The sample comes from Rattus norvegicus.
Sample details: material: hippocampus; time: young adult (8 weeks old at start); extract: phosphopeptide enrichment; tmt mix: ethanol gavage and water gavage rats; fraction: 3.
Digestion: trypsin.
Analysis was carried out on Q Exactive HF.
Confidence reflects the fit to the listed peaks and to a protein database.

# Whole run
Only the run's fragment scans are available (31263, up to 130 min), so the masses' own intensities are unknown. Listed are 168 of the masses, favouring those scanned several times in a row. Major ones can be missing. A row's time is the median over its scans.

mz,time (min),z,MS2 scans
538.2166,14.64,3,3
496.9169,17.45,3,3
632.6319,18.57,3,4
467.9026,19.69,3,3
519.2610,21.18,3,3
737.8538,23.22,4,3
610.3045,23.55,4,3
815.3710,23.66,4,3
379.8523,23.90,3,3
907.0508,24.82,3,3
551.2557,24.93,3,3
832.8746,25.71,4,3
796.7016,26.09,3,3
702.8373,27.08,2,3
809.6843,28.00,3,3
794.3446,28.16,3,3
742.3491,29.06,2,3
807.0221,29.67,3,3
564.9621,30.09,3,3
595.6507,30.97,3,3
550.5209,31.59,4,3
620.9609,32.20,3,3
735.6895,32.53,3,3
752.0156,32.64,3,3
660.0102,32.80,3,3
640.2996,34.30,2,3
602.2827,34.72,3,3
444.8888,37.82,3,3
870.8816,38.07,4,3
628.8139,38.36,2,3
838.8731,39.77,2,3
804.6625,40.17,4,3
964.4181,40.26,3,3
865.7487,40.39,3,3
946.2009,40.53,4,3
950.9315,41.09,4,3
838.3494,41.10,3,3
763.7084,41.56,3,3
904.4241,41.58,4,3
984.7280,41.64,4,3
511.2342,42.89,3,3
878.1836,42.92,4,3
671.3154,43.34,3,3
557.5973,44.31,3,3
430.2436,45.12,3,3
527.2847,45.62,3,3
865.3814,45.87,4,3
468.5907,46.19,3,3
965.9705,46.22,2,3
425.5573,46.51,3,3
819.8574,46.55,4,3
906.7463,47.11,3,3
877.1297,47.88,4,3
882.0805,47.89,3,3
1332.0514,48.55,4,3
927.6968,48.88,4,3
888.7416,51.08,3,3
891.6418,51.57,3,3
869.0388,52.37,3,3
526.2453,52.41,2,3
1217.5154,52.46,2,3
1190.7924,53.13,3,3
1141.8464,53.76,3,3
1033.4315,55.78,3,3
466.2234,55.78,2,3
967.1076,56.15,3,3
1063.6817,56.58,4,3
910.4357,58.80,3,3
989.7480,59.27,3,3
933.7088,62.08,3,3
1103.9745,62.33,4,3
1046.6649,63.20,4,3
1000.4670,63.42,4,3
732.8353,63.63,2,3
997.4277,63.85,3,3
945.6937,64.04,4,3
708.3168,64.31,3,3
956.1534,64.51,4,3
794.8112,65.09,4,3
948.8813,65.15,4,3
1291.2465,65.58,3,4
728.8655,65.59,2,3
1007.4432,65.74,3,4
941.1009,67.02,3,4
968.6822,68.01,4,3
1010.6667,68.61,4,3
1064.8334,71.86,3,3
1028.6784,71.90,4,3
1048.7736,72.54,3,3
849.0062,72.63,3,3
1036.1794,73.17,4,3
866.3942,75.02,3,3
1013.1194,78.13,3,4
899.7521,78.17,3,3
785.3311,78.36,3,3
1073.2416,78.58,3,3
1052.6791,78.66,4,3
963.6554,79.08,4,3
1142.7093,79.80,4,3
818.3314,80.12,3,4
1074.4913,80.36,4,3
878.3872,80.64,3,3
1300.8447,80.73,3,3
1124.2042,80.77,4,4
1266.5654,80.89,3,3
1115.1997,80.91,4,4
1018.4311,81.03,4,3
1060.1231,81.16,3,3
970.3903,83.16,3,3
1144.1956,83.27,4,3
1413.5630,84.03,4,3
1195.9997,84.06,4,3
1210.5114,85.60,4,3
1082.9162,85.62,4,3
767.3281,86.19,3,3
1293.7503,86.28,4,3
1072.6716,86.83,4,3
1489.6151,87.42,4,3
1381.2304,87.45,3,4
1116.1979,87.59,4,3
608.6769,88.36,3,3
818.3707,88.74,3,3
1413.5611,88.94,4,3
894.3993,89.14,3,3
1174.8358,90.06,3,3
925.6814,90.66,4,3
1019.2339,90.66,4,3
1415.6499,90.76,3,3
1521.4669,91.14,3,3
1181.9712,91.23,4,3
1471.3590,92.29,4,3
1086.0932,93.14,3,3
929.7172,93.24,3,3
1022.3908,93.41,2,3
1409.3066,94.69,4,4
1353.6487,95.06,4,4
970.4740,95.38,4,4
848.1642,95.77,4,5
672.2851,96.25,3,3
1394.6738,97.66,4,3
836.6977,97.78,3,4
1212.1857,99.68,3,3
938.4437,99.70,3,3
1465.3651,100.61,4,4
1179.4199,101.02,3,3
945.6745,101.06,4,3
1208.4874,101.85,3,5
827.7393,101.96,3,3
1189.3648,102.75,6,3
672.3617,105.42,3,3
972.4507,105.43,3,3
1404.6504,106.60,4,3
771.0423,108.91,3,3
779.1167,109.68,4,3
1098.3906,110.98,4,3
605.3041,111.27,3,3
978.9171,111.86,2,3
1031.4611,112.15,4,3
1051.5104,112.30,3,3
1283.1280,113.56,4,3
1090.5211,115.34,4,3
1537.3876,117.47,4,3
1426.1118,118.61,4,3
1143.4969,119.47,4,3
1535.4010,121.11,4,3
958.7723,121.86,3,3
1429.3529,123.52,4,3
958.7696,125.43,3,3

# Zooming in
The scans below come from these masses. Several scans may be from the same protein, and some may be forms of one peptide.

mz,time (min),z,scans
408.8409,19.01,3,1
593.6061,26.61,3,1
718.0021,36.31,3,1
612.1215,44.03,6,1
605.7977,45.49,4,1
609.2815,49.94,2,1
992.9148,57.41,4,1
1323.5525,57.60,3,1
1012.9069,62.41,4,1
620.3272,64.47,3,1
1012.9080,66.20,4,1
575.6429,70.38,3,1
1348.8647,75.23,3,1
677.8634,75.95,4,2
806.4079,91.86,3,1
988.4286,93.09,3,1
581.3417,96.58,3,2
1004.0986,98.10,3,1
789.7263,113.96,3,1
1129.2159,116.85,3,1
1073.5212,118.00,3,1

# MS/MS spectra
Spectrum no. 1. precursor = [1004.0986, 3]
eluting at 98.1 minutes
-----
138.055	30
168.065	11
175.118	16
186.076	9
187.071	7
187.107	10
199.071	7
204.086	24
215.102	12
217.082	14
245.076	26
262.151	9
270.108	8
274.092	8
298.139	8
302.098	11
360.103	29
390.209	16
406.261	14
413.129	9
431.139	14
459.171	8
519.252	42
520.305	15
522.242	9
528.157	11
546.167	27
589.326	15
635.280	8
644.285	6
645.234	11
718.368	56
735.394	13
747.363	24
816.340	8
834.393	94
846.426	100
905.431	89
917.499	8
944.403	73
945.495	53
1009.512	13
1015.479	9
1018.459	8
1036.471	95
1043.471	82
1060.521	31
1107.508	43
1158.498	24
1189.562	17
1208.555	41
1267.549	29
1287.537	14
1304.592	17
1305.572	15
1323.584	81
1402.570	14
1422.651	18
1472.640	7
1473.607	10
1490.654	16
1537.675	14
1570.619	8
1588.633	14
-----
Annotated peaks: y1 +R at 175.118; y2 +S at 262.151; y3 +Q at 390.209; y4 +E at 519.252; y6 +LD at 747.363; y7 +S at 834.393; y8 +A at 905.431; y9 +M at 1036.471; y10 +A at 1107.508; y11 +T at 1208.555; y12 +D at 1323.584; y13 +V at 1422.651; y14 +D at 1537.675; b1 +[TMTpro]-T at 406.261; b2 +N at 520.305; b4 +S[Phospho]E at 816.340; b5 +Q at 944.403; b6 +V at 1043.471; b7 +D at 1158.498; b8 +E at 1287.537; b9 +D at 1402.570; b10 +A at 1473.607; b11 +D at 1588.633; y9-H2O at 1018.459; y12-H2O at 1305.572; b3-H3PO4 at 589.326; b4-H3PO4 at 718.368; b5-H3PO4 at 846.426; b6-H3PO4 at 945.495; b7-H3PO4 at 1060.521; b8-H3PO4 at 1189.562; b9-H3PO4 at 1304.592; b11-H3PO4 at 1490.654; b11-H2O at 1570.619; a6 at 1015.479; internal DA at 187.071; internal VD-CO at 187.107; internal DT-H2O at 199.071; internal VD at 215.102; internal DT at 217.082; internal DE at 245.076; internal DAD at 302.098; internal DED at 360.103; internal DEDA at 431.139; internal VDED at 459.171
Assignment: [TMTpro]-TNS[Phospho]EQVDEDADVDTAMASLDEQSR
Probability correct: 99%
Source protein: Ubiquitin carboxyl-terminal hydrolase (Usp20, A6JU13)

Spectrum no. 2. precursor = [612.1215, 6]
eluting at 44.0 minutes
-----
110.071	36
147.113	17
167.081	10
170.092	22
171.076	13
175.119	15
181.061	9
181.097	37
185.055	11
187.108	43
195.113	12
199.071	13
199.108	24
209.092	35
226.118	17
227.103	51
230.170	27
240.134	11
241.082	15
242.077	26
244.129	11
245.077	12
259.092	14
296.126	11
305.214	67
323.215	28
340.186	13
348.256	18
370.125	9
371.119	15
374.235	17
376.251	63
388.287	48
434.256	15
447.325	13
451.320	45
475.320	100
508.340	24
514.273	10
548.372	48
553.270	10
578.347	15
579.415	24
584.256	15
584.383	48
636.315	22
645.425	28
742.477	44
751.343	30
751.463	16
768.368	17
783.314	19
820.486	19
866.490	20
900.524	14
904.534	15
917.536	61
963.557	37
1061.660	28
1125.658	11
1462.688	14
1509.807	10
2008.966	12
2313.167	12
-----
Annotated peaks: y1 +K[TMTpro] at 451.320; y2 +P at 548.372; y3 +P at 645.425; y3++ at 323.215; b1 +[TMTpro]-A at 376.251; b2 +V at 475.320; a1 at 348.256; a2 at 447.325; imm H at 110.071; tag ion at 305.214
Assignment: [TMTpro]-AVWC[Carbamidomethyl]FHIEGWTS[Phospho]PM[Oxidation]ANC[Carbamidomethyl]DESSRPPK[TMTpro] isolated at M+1
Probability correct: 30%
Also possible: [TMTpro]-AVWC[Carbamidomethyl]FHIEGWTSPM[Oxidation]ANC[Carbamidomethyl]DES[Phospho]SRPPK[TMTpro] isolated at M+1, 5%
Source protein: Thrombospondin type 1 domain containing 7B (Thsd7b, F1LPD7), if the peptide is right

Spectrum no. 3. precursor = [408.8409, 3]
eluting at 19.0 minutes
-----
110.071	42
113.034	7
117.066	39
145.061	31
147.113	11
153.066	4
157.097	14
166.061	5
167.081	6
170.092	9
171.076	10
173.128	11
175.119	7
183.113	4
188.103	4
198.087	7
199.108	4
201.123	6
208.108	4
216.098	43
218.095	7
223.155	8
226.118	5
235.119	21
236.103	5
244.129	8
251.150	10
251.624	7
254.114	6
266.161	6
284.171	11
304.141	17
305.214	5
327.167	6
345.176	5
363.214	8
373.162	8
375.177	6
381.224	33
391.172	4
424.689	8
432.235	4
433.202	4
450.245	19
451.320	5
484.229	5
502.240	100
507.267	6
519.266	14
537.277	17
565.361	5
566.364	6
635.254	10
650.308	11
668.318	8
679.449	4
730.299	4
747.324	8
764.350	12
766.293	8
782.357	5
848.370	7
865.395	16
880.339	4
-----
Annotated peaks: nothing assigned
Assignment: unidentified

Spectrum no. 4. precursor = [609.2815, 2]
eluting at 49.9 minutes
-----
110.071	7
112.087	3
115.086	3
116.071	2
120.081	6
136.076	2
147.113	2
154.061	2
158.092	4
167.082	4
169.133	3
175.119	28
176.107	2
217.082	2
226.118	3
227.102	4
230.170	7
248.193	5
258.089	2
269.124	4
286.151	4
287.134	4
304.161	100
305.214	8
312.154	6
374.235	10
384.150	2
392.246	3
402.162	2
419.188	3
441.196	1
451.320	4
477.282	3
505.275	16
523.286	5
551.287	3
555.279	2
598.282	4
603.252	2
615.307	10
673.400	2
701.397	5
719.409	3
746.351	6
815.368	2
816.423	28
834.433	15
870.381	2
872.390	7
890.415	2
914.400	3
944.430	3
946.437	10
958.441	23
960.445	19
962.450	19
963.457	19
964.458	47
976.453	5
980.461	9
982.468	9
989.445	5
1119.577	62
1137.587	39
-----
Annotated peaks: y1 +R at 175.119; y2 +E at 304.161; y3 +D at 419.188; y5 +PV at 615.307; y6 +M at 746.351; b2 +[TMTpro]-S[Phospho]M at 603.252; b5 +PVD at 914.400; y1-NH3 at 158.092; y2-H2O at 286.151; y2-NH3 at 287.134; y3-NH3 at 402.162; y5-NH3 at 598.282; b2-H3PO4 at 505.275; b4-H3PO4 at 701.397; b5-H3PO4 at 816.423; internal PVD at 312.154; internal PVDE at 441.196; imm R-NH3 at 112.087; tag ion at 305.214
Assignment: [TMTpro]-S[Phospho]MPVDER
Probability correct: 99%
Source protein: GTP-binding protein RAD (Rrad, P55043)

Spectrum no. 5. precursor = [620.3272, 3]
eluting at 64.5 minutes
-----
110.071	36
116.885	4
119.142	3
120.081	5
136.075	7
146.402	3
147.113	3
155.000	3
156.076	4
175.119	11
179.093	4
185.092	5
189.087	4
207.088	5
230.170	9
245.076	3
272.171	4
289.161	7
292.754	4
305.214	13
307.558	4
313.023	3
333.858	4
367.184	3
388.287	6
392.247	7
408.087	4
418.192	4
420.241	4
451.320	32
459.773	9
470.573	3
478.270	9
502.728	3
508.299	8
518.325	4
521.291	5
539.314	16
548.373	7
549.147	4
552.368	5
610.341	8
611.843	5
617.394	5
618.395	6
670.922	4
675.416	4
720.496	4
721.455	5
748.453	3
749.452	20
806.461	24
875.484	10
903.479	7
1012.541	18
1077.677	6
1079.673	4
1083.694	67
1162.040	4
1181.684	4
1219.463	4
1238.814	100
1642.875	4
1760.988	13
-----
Annotated peaks: y1 +R at 175.119; y6 at 610.341; y8 +PV at 806.461; b1 +[TMTpro]-S at 392.247; b2 +F at 539.314; b4 +PL at 749.452; y9-H3PO4 at 875.484; y10-H3PO4 at 1012.541; b6-H3PO4++ at 478.270; b9-H3PO4++ at 611.843; a4 at 721.455; imm H at 110.071; imm F at 120.081; tag ion at 305.214
Assignment: [TMTpro]-SFPLHS[Phospho]PVAGVAHR
Probability correct: 99%
Source protein: Neuralized-like protein 4 (Neurl4, D4A198)

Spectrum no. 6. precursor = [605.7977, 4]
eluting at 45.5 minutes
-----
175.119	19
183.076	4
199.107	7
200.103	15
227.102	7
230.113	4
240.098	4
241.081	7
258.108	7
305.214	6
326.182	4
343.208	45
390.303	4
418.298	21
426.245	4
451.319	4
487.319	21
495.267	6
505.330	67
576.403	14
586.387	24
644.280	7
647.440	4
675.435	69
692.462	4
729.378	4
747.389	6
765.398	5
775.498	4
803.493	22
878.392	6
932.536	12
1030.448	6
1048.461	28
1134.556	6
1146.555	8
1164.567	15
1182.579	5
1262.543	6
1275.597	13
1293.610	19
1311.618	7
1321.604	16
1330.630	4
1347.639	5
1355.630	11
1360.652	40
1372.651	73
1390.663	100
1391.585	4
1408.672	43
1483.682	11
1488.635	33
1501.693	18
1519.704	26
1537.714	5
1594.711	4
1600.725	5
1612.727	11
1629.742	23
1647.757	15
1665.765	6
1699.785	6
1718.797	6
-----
Annotated peaks: y1 +R at 175.119; y3 +PA at 343.208; y10 at 1262.543; y11 +E at 1391.585; y12 +P at 1488.635; b1 +[TMTpro]-L at 418.298; b2 +S at 505.330; b4 +VA at 675.435; b5 +Q at 803.493; b6 +E at 932.536; y3-NH3 at 326.182; y4-H3PO4 at 426.245; y7-H3PO4 at 747.389; y10-H3PO4 at 1164.567; y11-H3PO4 at 1293.610; y12-H3PO4 at 1390.663; y13-H3PO4 at 1519.704; y14-H3PO4 at 1647.757; y15-H3PO4 at 1718.797; b2-H2O at 487.319; b3-H2O at 586.387; a1 at 390.303; a3 at 576.403; a4 at 647.440; a5 at 775.498; internal EP-CO at 199.107; internal AQ at 200.103; internal EP at 227.102; internal QE-CO at 230.113; internal QE-H2O at 240.098; internal QE at 258.108; internal PETC[Carbamidomethyl]R at 644.280; tag ion at 305.214
Assignment: [TMTpro]-LSVAQEPETC[Carbamidomethyl]RPHST[Phospho]PAR
Probability correct: 65%
Also possible: [TMTpro]-LSVAQEPET[Phospho]C[Carbamidomethyl]RPHSTPAR, 20%; [TMTpro]-LSVAQEPETC[Carbamidomethyl]RPHS[Phospho]TPAR, 15%
Source protein: Phospholipid phosphatase related 2 (Plppr2, F1LR33)

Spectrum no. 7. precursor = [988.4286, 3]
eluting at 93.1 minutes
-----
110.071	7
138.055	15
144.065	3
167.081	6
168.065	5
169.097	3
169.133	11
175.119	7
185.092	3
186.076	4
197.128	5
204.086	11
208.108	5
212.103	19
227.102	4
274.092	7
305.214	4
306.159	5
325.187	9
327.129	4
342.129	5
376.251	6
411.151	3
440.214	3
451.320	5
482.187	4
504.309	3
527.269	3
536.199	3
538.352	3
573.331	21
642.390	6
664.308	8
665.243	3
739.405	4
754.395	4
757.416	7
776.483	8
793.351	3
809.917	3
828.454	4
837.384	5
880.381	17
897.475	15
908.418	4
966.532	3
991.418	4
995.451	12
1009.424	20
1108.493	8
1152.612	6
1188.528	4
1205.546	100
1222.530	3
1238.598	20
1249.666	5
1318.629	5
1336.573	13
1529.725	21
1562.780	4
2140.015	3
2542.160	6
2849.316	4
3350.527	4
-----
Annotated peaks: y1 +R at 175.119; y2 +M at 306.159; y5 +QTE at 664.308; y6 +E at 793.351; y7 +S at 880.381; y8 +E at 1009.424; y9 +V at 1108.493; y10 +P at 1205.546; y11 +L at 1318.629; y13 +PN at 1529.725; b1 +[TMTpro]-A at 376.251; b3 +GA at 504.309; y8-H2O at 991.418; y10-NH3 at 1188.528; b4-H3PO4 at 573.331; b6-H3PO4 at 757.416; b6-H2O at 837.384; b7-H3PO4 at 828.454; b7-H2O at 908.418; b8-H3PO4 at 995.451; b11-H3PO4 at 1336.573; internal PS-H2O at 167.081; internal PV-CO at 169.133; internal PS at 185.092; internal PV at 197.128; internal PN at 212.103; internal PE at 227.102; internal PNL at 325.187; internal DPN at 327.129; internal PED at 342.129; internal DPNL at 440.214; tag ion at 305.214
Assignment: [TMTpro]-AGAS[Phospho]PSAS[Phospho]PEDPNLPVESEQTEMR
Probability correct: 98%
Source protein: Regulator of G-protein signaling 20 (Rgs20, A6JFI9)

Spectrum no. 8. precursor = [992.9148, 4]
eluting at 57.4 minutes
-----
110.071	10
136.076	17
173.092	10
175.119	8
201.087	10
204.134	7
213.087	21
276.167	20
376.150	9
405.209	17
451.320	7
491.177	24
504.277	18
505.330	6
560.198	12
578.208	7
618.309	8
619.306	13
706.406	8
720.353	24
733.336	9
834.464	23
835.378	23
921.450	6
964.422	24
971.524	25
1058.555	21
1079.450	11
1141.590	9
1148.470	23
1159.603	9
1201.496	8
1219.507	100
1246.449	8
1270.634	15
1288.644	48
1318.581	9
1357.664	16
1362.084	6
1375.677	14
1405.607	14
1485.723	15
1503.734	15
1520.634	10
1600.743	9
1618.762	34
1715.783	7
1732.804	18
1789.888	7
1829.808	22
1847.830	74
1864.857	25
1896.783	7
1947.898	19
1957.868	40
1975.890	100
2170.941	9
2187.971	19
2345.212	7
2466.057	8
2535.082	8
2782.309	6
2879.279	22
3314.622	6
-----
Annotated peaks: y1 +R at 175.119; y2 +T at 276.167; y3 +E at 405.209; y4 +V at 504.277; y5 +D at 619.306; y6 +T at 720.353; y7 +D at 835.378; y8 +E at 964.422; y9 +D at 1079.450; y10 +S[Phospho] at 1246.449; b2 +[TMTpro]-TV at 505.330; b4 +SN at 706.406; b5 +Q at 834.464; b6 +H at 971.524; b7 +S at 1058.555; b8 +T at 1159.603; b9 +E at 1288.644; b10 +S at 1375.677; b11 +Q at 1503.734; b12 +D at 1618.762; b13 +N at 1732.804; b14 +D at 1847.830; b15 +Q at 1975.890; b17 +PD at 2187.971; b19 +YD at 2466.057; y10-H3PO4 at 1148.470; y11-H3PO4 at 1219.507; y12-H3PO4 at 1318.581; y13-H3PO4 at 1405.607; y14-H3PO4 at 1520.634; b8-H2O at 1141.590; b9-H2O at 1270.634; b10-H2O at 1357.664; b11-H2O at 1485.723; b12-H2O at 1600.743; b13-NH3 at 1715.783; b14-H2O at 1829.808; b15-H2O at 1957.868; b17-NH3 at 2170.941; b20-H2O at 2535.082; a15 at 1947.898; internal PD at 213.087; internal PDY at 376.150; internal PDYD at 491.177; internal PDYDS at 578.208; imm H at 110.071; imm Y at 136.076
Assignment: [TMTpro]-TVSNQHSTESQDNDQPDYDSVAS[Phospho]DEDTDVETR
Probability correct: 99%
Source protein: ARF GTPase-activating protein GIT2 (Git2, Q66H91)

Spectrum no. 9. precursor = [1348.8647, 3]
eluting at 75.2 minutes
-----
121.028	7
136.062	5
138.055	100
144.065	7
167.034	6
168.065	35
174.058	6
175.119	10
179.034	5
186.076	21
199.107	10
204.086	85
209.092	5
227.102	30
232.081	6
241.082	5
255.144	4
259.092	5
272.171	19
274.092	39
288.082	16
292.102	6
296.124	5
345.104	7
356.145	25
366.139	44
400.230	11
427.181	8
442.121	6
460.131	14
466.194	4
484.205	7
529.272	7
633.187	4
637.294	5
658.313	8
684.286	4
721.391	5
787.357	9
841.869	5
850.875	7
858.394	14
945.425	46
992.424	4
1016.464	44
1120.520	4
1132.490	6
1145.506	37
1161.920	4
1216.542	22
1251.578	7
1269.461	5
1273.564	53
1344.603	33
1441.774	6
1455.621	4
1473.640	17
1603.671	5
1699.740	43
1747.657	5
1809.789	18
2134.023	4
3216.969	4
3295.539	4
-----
Annotated peaks: y1 +R at 175.119; y2 +P at 272.171; y3 +Q at 400.230; y4 +E at 529.272; y5 +E at 658.313; y6 +E at 787.357; y7 +A at 858.394; y8 +S at 945.425; y9 +A at 1016.464; y10 +E at 1145.506; y11 +A at 1216.542; y12 +G at 1273.564; y13 +A at 1344.603; y14 +E at 1473.640; y16 +PE at 1699.740; b1 +[Acetyl]-M at 174.058; b6 at 633.187; b12 at 1269.461; y2-NH3 at 255.144; y14-H2O at 1455.621; y17-H2O at 1809.789; internal PE-CO at 199.107; internal PE-H2O at 209.092; internal PE at 227.102; internal EE-H2O at 241.082; internal EE at 259.092; internal DGD at 288.082; internal DGDG at 345.104; internal PEE at 356.145; internal PEEA at 427.181; internal PEEQ at 484.205; internal PESVSH at 637.294
Assignment: [Acetyl]-MDGDGDPESVSHPEEAS[Phospho]PEEQPEEAGAEASAEEEQPR
Probability correct: 85%
Also possible: [Acetyl]-MDGDGDPES[Phospho]VSHPEEASPEEQPEEAGAEASAEEEQPR, 5%; [Acetyl]-MDGDGDPESVS[Phospho]HPEEASPEEQPEEAGAEASAEEEQPR, 5%
Source protein: F-box only protein 2 (Fbxo2, A6IU64)

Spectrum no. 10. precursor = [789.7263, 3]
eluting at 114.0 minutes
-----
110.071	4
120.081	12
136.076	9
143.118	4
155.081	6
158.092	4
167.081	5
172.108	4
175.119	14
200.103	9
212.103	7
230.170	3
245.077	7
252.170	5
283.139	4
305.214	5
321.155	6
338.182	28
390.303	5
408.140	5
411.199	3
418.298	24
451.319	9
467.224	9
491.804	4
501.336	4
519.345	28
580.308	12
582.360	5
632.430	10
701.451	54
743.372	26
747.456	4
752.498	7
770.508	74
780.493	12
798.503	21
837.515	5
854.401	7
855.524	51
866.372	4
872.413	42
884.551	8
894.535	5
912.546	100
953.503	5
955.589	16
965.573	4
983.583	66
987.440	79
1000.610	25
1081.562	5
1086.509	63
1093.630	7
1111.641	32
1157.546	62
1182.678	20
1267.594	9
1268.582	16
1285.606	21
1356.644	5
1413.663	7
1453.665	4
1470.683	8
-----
Annotated peaks: nothing assigned
Assignment: unknown

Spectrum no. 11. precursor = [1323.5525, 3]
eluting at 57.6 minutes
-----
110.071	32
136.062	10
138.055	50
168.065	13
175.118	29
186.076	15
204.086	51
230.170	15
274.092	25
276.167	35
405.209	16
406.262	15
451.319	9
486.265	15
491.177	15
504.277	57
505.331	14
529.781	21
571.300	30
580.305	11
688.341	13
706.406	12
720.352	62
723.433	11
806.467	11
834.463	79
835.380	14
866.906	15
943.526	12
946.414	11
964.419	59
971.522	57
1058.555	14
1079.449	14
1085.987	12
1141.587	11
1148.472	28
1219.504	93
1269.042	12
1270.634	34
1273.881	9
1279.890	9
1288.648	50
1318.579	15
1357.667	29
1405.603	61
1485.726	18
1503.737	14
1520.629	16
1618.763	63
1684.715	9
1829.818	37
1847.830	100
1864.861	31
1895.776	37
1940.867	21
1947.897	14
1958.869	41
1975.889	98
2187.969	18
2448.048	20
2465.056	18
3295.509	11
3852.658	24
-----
The same neutral mass as scan 8, in a different charge state and at about the same time. Recurring here: that scan's y1, y2, y3, y4, y6, y7, y8 and y9.
Annotated peaks: y1 +R at 175.118; y2 +T at 276.167; y3 +E at 405.209; y4 +V at 504.277; y6 +TD at 720.352; y7 +D at 835.380; y8 +E at 964.419; y9 +D at 1079.449; b1 +[TMTpro]-T at 406.262; b2 +V at 505.331; b4 +SN at 706.406; b5 +Q at 834.463; b6 +H at 971.522; b6++ at 486.265; b7 +S at 1058.555; b7++ at 529.781; b8++ +T at 580.305; b9 +E at 1288.648; b10++ +S at 688.341; b11 +Q at 1503.737; b12 +D at 1618.763; b13++ +N at 866.906; b14 +D at 1847.830; b15 +Q at 1975.889; b17 +PD at 2187.969; y8-H2O at 946.414; y10-H3PO4 at 1148.472; y11-H3PO4 at 1219.504; y12-H3PO4 at 1318.579; y13-H3PO4 at 1405.603; y14-H3PO4 at 1520.629; y17-H3PO4 at 1895.776; b8-H2O at 1141.587; b8-H2O++ at 571.300; b9-H2O at 1270.634; b10-H2O at 1357.667; b11-H2O at 1485.726; b14-H2O at 1829.818; b15-NH3 at 1958.869; b19-H2O at 2448.048; a5 at 806.467; a6 at 943.526; a15 at 1947.897; internal PDYD at 491.177; imm H at 110.071
Assignment: [TMTpro]-TVSNQHSTESQDNDQPDYDSVAS[Phospho]DEDTDVETR
Probability correct: 99%
Source protein: ARF GTPase-activating protein GIT2 (Git2, Q66H91)

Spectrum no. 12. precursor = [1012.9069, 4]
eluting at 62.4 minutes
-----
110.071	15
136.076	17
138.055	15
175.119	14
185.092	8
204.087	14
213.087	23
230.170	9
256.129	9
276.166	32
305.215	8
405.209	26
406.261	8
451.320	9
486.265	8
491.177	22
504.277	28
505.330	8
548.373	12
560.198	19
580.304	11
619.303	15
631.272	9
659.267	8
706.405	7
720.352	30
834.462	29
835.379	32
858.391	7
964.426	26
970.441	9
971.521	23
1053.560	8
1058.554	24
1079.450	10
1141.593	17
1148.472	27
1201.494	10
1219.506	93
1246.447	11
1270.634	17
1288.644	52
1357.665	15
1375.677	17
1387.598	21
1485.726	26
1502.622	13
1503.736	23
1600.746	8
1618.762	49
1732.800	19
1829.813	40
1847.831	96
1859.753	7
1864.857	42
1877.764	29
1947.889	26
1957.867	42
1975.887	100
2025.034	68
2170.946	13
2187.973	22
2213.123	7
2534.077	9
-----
Relative to scan 11, the neutral mass is about 79.96 Da heavier. Shared peaks include that scan's y1, y2, y3, y4, y6, y7, y8 and y9.
Annotated peaks: y1 +R at 175.119; y2 +T at 276.166; y3 +E at 405.209; y4 +V at 504.277; y5 +D at 619.303; y6 +T at 720.352; y7 +D at 835.379; y8 +E at 964.426; y9 +D at 1079.450; y10 +S[Phospho] at 1246.447; b1 +[TMTpro]-T at 406.261; b2 +V at 505.330; b4 +SN at 706.405; b5 +Q at 834.462; b6 +H at 971.521; b6++ at 486.265; b7 +S at 1058.554; b8++ +T at 580.304; b9 +E at 1288.644; b10 +S at 1375.677; b11 +Q at 1503.736; b12 +D at 1618.762; b13 +N at 1732.800; b14 +D at 1847.831; b15 +Q at 1975.887; b17 +PD at 2187.973; y10-H3PO4 at 1148.472; y11-H3PO4 at 1219.506; b8-H2O at 1141.593; b9-H2O at 1270.634; b10-H2O at 1357.665; b11-H2O at 1485.726; b12-H2O at 1600.746; b13-NH3++ at 858.391; b14-H2O at 1829.813; b15-H2O at 1957.867; b17-NH3 at 2170.946; a15 at 1947.889; internal PD-CO at 185.092; internal PD at 213.087; internal PDYD at 491.177; imm H at 110.071; imm Y at 136.076; tag ion at 305.215
Assignment: [TMTpro]-TVSNQHSTESQDNDQPDYDS[Phospho]VAS[Phospho]DEDTDVETR
Probability correct: 85%
Also possible: [TMTpro]-TVSNQHSTESQDNDQPDY[Phospho]DSVAS[Phospho]DEDTDVETR, 10%
Source protein: ARF GTPase-activating protein GIT2 (Git2, Q66H91)

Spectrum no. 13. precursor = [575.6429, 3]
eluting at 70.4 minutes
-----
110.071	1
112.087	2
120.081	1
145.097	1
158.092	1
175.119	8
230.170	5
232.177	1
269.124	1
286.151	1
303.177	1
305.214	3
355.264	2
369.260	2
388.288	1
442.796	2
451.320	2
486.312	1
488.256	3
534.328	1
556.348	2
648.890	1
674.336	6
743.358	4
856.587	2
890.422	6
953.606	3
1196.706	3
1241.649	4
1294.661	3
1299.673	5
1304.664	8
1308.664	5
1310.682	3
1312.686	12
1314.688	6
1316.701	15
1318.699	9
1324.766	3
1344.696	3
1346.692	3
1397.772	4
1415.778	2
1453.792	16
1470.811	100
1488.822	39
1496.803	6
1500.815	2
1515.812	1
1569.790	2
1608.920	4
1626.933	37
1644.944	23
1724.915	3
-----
Annotated peaks: y1 +R at 175.119; y2 +Q at 303.177; y4 +GQ at 488.256; y5 +W at 674.336; b1++ +[TMTpro]-K[TMTpro] at 369.260; b2++ +F at 442.796; y1-NH3 at 158.092; y2-NH3 at 286.151; y6-H3PO4 at 743.358; y7-H3PO4 at 890.422; b3-H3PO4 at 953.606; b5-H3PO4 at 1196.706; b6-H3PO4 at 1324.766; a2 at 856.587; precursor at 1724.915; imm R-NH3 at 112.087; imm F at 120.081; tag ion at 305.214
Assignment: [TMTpro]-K[TMTpro]FS[Phospho]WGQQR
Probability correct: 90%
Source protein: Ubiquitin carboxyl-terminal hydrolase (Usp20, A6JU13)

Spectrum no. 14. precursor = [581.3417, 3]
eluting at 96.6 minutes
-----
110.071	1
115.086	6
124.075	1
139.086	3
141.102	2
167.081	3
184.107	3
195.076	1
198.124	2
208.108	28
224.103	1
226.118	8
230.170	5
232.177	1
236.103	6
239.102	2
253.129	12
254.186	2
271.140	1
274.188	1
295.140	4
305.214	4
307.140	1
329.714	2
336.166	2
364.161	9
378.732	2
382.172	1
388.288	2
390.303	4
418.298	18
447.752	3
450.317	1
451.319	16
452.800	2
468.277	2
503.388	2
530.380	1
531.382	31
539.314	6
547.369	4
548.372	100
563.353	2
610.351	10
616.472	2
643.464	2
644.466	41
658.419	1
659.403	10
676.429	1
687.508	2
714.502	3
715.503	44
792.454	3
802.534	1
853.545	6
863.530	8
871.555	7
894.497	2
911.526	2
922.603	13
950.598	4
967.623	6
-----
Annotated peaks: y1 +K[TMTpro] at 451.319; y2 +P at 548.372; y3 +Q at 676.429; b1 +[TMTpro]-L at 418.298; b2 +I at 531.382; b3 +L at 644.466; b4 +A at 715.503; b5 +S at 802.534; y3-H2O at 658.419; y3-NH3 at 659.403; y4-NH3++ at 378.732; b6-H3PO4 at 871.555; a1 at 390.303; a2 at 503.388; a3 at 616.472; a4 at 687.508; internal PQ-CO at 198.124; internal PQ at 226.118; tag ion at 305.214
Assignment: [TMTpro]-LILASS[Phospho]PQPK[TMTpro]
Probability correct: 98%
Source protein: Family with sequence similarity 193, member A (Fam193a, D3ZIG8)

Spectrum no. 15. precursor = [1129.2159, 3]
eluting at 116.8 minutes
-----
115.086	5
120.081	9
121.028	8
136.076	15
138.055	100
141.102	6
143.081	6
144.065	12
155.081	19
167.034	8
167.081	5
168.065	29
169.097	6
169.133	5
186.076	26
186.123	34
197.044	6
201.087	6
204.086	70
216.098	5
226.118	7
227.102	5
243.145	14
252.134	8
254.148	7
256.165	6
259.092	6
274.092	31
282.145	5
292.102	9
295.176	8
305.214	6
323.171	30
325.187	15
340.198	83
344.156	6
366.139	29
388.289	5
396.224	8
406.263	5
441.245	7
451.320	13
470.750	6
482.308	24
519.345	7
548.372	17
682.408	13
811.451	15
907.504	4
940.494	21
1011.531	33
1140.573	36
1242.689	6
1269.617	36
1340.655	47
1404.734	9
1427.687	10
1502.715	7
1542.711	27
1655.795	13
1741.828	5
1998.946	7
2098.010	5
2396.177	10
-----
Annotated peaks: nothing assigned
Assignment: no peptide assigned

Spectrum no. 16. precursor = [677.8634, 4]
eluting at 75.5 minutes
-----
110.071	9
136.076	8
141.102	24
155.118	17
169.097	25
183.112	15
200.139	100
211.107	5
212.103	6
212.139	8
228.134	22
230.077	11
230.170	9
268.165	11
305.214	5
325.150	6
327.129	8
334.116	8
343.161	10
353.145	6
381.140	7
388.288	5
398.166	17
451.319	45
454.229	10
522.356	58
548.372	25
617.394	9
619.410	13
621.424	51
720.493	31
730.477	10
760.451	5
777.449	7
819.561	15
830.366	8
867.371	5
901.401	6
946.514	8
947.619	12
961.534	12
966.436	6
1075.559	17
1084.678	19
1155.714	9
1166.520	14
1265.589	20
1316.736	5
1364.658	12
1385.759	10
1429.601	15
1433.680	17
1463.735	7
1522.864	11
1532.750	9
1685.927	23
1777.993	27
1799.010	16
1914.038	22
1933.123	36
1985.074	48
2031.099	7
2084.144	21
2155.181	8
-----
Annotated peaks: y1 +K[TMTpro] at 451.319; y2 +A at 522.356; y3 +V at 621.424; y4 +V at 720.493; y5 +V at 819.561; y6 +Q at 947.619; y7 +H at 1084.678; y8 +A at 1155.714; y11 +TEH at 1522.864; y12 +Y at 1685.927; y13 +I at 1799.010; y14 +D at 1914.038; y15 +A at 1985.074; y16 +V at 2084.144; y17 +A at 2155.181; b2 +NI at 228.134; b3 +D at 343.161; b2-NH3 at 211.107; b3-H2O at 325.150; a2 at 200.139; internal PA-CO at 141.102; internal PA at 169.097; internal NP at 212.103; internal DN at 230.077; internal PAV at 268.165; internal DNP at 327.129; internal DNPA at 398.166; internal PAVAD at 454.229; imm H at 110.071; imm Y at 136.076; tag ion at 305.214
Assignment: NIDNPAVADIYTEHAHQVVVAK[TMTpro]
Probability correct: 99%
Source protein: WD repeat-containing protein 1 (Wdr1, Q5RKI0)

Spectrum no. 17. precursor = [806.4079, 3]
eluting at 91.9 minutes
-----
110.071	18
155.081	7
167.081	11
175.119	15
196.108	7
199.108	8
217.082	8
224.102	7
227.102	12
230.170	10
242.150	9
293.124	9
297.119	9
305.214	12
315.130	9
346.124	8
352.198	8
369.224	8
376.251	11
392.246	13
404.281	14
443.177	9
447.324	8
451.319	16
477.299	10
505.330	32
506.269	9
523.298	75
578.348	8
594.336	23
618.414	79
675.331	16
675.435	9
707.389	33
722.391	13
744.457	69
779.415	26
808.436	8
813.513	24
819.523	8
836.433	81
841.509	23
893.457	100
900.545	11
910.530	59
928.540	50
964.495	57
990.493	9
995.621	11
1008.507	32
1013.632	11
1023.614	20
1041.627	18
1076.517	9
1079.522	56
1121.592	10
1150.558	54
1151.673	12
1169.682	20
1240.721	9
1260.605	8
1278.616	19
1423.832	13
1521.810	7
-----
Annotated peaks: y1 +R at 175.119; y3 +PP at 369.224; y5 +PG at 523.298; y6 +A at 594.336; y8 +GA at 722.391; y9 +G at 779.415; y10 +G at 836.433; y11 +G at 893.457; y12 +A at 964.495; y13 +D at 1079.522; y14 +A at 1150.558; y15 +Q at 1278.616; b1 +[TMTpro]-S at 392.246; b2 +I at 505.330; b3 +I at 618.414; b4 +G at 675.435; y3-NH3 at 352.198; y5-NH3 at 506.269; y15-H2O at 1260.605; b5-H3PO4 at 744.457; b6-H3PO4 at 841.509; b7-H3PO4 at 928.540; b7-H2O at 1008.507; b8-H3PO4 at 1041.627; b8-H2O at 1121.592; b9-H3PO4 at 1169.682; b10-H3PO4 at 1240.721; internal PG at 155.081; internal LQ at 242.150; internal QAD at 315.130; tag ion at 305.214
Assignment: [TMTpro]-SIIGS[Phospho]PSLQADAGGGGAAPGPPR
Probability correct: 99%
Source protein: Synaptic Ras GTPase activating protein 1 (Syngap1, A0ABK0M863)

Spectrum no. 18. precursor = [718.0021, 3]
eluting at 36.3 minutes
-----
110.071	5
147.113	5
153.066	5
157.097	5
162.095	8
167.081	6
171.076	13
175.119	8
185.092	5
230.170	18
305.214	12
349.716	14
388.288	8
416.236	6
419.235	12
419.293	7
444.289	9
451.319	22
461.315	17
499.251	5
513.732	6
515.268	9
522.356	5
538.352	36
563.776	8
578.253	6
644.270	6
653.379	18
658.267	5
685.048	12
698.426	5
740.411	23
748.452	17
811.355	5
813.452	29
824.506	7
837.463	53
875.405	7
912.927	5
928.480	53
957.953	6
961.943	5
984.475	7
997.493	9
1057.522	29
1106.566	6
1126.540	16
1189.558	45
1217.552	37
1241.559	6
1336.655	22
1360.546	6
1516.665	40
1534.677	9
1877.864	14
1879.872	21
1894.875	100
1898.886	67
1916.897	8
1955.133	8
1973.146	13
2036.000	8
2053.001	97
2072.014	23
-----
Annotated peaks: y1 +K[TMTpro] at 451.319; y2 +S at 538.352; y3 +D at 653.379; y4 +S at 740.411; y5 +P at 837.463; y5++ at 419.235; y6 +C[Carbamidomethyl] at 997.493; y6++ at 499.251; y7 +E at 1126.540; y7++ at 563.776; y8 +D at 1241.559; b1 +[TMTpro]-R at 461.315; b6++ at 513.732; b7++ +E at 578.253; b8++ +C[Carbamidomethyl] at 658.267; b4-H3PO4 at 698.426; b4-H3PO4++ at 349.716; b5-H3PO4 at 813.452; b6-H3PO4 at 928.480; b7-H3PO4 at 1057.522; b8-H3PO4 at 1217.552; b11-H3PO4 at 1516.665; internal PS-CO at 157.097; internal PS-H2O at 167.081; internal PS at 185.092; tag ion at 305.214
Assignment: [TMTpro]-RPAS[Phospho]DDEC[Carbamidomethyl]PSDSK[TMTpro]
Probability correct: 99%
Source protein: E3 ubiquitin-protein ligase UHRF (Uhrf2, A0ABK0LZ93)

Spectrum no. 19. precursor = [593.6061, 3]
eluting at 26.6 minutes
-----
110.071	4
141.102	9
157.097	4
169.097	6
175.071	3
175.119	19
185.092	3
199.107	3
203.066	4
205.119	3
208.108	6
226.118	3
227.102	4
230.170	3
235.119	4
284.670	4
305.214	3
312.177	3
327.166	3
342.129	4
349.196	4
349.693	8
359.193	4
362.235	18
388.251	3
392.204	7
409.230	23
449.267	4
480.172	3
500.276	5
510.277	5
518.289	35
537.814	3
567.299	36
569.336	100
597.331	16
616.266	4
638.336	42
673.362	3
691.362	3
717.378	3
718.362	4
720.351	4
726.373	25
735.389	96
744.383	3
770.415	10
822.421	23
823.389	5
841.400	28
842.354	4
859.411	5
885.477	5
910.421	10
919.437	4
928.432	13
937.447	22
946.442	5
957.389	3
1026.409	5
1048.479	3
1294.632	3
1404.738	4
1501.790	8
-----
Annotated peaks: y1 +R at 175.119; y2 +H at 312.177; y3 +P at 409.230; y3++ at 205.119; y4 +T at 510.277; y5 +G at 567.299; y6 +A at 638.336; y7 +P at 735.389; y8 +S at 822.421; y9 +D at 937.447; b1 +[TMTpro]-G at 362.235; b2 +S at 449.267; b3 +S[Phospho] at 616.266; b5 +PE at 842.354; b6 +D at 957.389; y3-NH3 at 392.204; y7-H2O at 717.378; y7-NH3 at 718.362; y7-H2O++ at 359.193; y9-H2O at 919.437; y10-H2O at 1048.479; b3-H3PO4 at 518.289; b5-H3PO4 at 744.383; b6-H3PO4 at 859.411; b7-H3PO4 at 946.442; b7-H2O at 1026.409; internal PA-CO at 141.102; internal SP-CO at 157.097; internal PA at 169.097; internal DS-CO at 175.071; internal SP at 185.092; internal TP at 199.107; internal DS at 203.066; internal PAG at 226.118; internal PE at 227.102; internal PH at 235.119; internal PAGT at 327.166; internal PED at 342.129; imm H at 110.071; tag ion at 305.214
Assignment: [TMTpro]-GSS[Phospho]PEDSPAGTPHR
Probability correct: 99%
Source protein: APC regulator of WNT signaling pathway 2 (Apc2, A0ABK0LAD0)

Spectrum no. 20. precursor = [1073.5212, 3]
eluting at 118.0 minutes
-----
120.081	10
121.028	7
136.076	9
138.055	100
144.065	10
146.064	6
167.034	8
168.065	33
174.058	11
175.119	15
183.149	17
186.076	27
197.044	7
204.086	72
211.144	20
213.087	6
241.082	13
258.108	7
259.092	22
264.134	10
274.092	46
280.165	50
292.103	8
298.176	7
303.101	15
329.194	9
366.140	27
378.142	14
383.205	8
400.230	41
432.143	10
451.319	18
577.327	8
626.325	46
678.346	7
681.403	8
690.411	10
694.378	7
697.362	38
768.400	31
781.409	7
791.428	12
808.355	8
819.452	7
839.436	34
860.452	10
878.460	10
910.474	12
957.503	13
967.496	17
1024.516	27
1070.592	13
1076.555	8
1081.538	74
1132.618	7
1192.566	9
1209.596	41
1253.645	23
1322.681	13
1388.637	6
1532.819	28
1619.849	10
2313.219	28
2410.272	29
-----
Annotated peaks: y1 +R at 175.119; y4 +PGA at 400.230; y6 +PE at 626.325; y7 +A at 697.362; y8 +A at 768.400; y9 +A at 839.436; y10 +A at 910.474; y11 +G at 967.496; y12 +G at 1024.516; y13 +G at 1081.538; y14 +Q at 1209.596; y15 +L at 1322.681; y17 +PL at 1532.819; y18 +S at 1619.849; y25 at 2313.219; y26 +P at 2410.272; b1 +[Acetyl]-M at 174.058; b2 +E at 303.101; b3 +E at 432.143; y4-NH3 at 383.205; y14-NH3 at 1192.566; b7-H3PO4 at 808.355; b13-H3PO4 at 1388.637; a1 at 146.064; internal PL-CO at 183.149; internal PL at 211.144; internal EE-H2O at 241.082; internal EE at 259.092; internal LSP-H2O at 280.165; internal LSP at 298.176; internal PLS[Phospho] at 378.142
Assignment: [Acetyl]-MEEPLS[Phospho]PPPESGLLSPLLQGGGAAAAPEPGAR
Probability correct: 98%
Source protein: Inosine-5'-monophosphate dehydrogenase (Impdh1, A0A8I6APP1)

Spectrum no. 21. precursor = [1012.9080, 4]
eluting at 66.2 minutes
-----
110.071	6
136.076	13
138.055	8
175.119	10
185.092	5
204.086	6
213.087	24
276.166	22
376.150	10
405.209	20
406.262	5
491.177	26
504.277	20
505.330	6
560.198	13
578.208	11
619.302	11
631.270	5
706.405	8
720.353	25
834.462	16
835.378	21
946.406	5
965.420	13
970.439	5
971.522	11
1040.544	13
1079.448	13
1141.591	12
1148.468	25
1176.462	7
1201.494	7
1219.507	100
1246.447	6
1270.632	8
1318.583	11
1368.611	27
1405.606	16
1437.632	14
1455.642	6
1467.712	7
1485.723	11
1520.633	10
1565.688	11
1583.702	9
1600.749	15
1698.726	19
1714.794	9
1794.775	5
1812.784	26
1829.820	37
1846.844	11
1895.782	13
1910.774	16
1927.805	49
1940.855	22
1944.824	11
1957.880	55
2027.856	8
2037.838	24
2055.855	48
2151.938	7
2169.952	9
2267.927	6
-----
The same precursor as scan 12, but 4 min later. A modification may sit on another residue here, which would move the fragments between the two sites. The peaks in common include that scan's y2, y3, y4, y5, y6, y7, y9 and y10.
Annotated peaks: y1 +R at 175.119; y2 +T at 276.166; y3 +E at 405.209; y4 +V at 504.277; y5 +D at 619.302; y6 +T at 720.353; y7 +D at 835.378; y9 +DE at 1079.448; y10 +S[Phospho] at 1246.447; b1 +[TMTpro]-T at 406.262; b2 +V at 505.330; b4 +SN at 706.405; b5 +Q at 834.462; b6 +H at 971.522; b9 +S[Phospho]TE at 1368.611; b10 +S at 1455.642; b11 +Q at 1583.702; b12 +D at 1698.726; b13 +N at 1812.784; b14 +D at 1927.805; b15 +Q at 2055.855; b17 +PD at 2267.927; y8-H2O at 946.406; y10-H3PO4 at 1148.468; y11-H3PO4 at 1219.507; y12-H3PO4 at 1318.583; y13-H3PO4 at 1405.606; y14-H3PO4 at 1520.633; y17-H3PO4 at 1895.782; b7-H3PO4 at 1040.544; b8-H3PO4 at 1141.591; b9-H3PO4 at 1270.632; b10-H2O at 1437.632; b11-H3PO4 at 1485.723; b11-H2O at 1565.688; b12-H3PO4 at 1600.749; b13-H3PO4 at 1714.794; b13-H2O at 1794.775; b14-H3PO4 at 1829.820; b14-NH3 at 1910.774; b15-H3PO4 at 1957.880; b15-H2O at 2037.838; b17-H3PO4 at 2169.952; a15 at 2027.856; internal PD-CO at 185.092; internal PD at 213.087; internal PDY at 376.150; internal PDYD at 491.177; internal PDYDS at 578.208; imm H at 110.071; imm Y at 136.076
Assignment: [TMTpro]-TVSNQHS[Phospho]TESQDNDQPDYDSVAS[Phospho]DEDTDVETR
Probability correct: 90%
Also possible: [TMTpro]-TVSNQHST[Phospho]ESQDNDQPDYDSVAS[Phospho]DEDTDVETR, 10%
Source protein: ARF GTPase-activating protein GIT2 (Git2, Q66H91)

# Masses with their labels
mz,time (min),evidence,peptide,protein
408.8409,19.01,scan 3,unknown,-
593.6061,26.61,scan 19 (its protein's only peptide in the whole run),[TMTpro]-GSS[Phospho]PEDSPAGTPHR,Apc2 (rests on one peptide)
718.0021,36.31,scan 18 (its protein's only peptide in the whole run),[TMTpro]-RPAS[Phospho]DDEC[Carbamidomethyl]PSDSK[TMTpro],Uhrf2 (rests on one peptide)
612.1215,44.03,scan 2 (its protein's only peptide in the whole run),[TMTpro]-AVWC[Carbamidomethyl]FHIEGWTS[Phospho]PM[Oxidation]ANC[Carbamidomethyl]DESSRPPK[TMTpro] isolated at M+1 (only a guess),"Thsd7b, if the peptide is right (rests on one peptide)"
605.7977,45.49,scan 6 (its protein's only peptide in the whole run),[TMTpro]-LSVAQEPETC[Carbamidomethyl]RPHST[Phospho]PAR (site uncertain),Plppr2 (rests on one peptide)
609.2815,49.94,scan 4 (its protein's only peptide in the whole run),[TMTpro]-S[Phospho]MPVDER,Rrad (rests on one peptide)
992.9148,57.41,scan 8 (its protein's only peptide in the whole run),[TMTpro]-TVSNQHSTESQDNDQPDYDSVAS[Phospho]DEDTDVETR,Git2 (rests on one peptide)
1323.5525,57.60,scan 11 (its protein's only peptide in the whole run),[TMTpro]-TVSNQHSTESQDNDQPDYDSVAS[Phospho]DEDTDVETR,Git2 (rests on one peptide)
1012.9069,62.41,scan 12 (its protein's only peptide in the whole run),[TMTpro]-TVSNQHSTESQDNDQPDYDS[Phospho]VAS[Phospho]DEDTDVETR (site uncertain),Git2 (rests on one peptide)
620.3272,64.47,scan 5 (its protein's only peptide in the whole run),[TMTpro]-SFPLHS[Phospho]PVAGVAHR,Neurl4 (rests on one peptide)
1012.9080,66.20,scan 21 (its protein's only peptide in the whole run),[TMTpro]-TVSNQHS[Phospho]TESQDNDQPDYDSVAS[Phospho]DEDTDVETR (site uncertain),Git2 (rests on one peptide)
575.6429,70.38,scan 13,[TMTpro]-K[TMTpro]FS[Phospho]WGQQR,Usp20
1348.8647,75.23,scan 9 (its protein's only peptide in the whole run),[Acetyl]-MDGDGDPESVSHPEEAS[Phospho]PEEQPEEAGAEASAEEEQPR (site uncertain),Fbxo2 (rests on one peptide)
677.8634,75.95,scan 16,NIDNPAVADIYTEHAHQVVVAK[TMTpro],Wdr1
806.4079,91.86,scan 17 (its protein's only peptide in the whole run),[TMTpro]-SIIGS[Phospho]PSLQADAGGGGAAPGPPR,Syngap1 (rests on one peptide)
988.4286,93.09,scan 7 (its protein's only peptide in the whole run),[TMTpro]-AGAS[Phospho]PSAS[Phospho]PEDPNLPVESEQTEMR,Rgs20 (rests on one peptide)
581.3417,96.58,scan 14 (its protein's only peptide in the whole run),[TMTpro]-LILASS[Phospho]PQPK[TMTpro],Fam193a (rests on one peptide)
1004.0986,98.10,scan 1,[TMTpro]-TNS[Phospho]EQVDEDADVDTAMASLDEQSR,Usp20
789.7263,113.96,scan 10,unknown,-
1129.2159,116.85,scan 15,unknown,-
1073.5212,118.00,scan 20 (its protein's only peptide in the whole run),[Acetyl]-MEEPLS[Phospho]PPPESGLLSPLLQGGGAAAAPEPGAR,Impdh1 (rests on one peptide)

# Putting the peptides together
- Scans 1 and 13: 2 peptides of Ubiquitin carboxyl-terminal hydrolase (Usp20, A6JU13). These scans cover residues 332-363 of its 915 residues.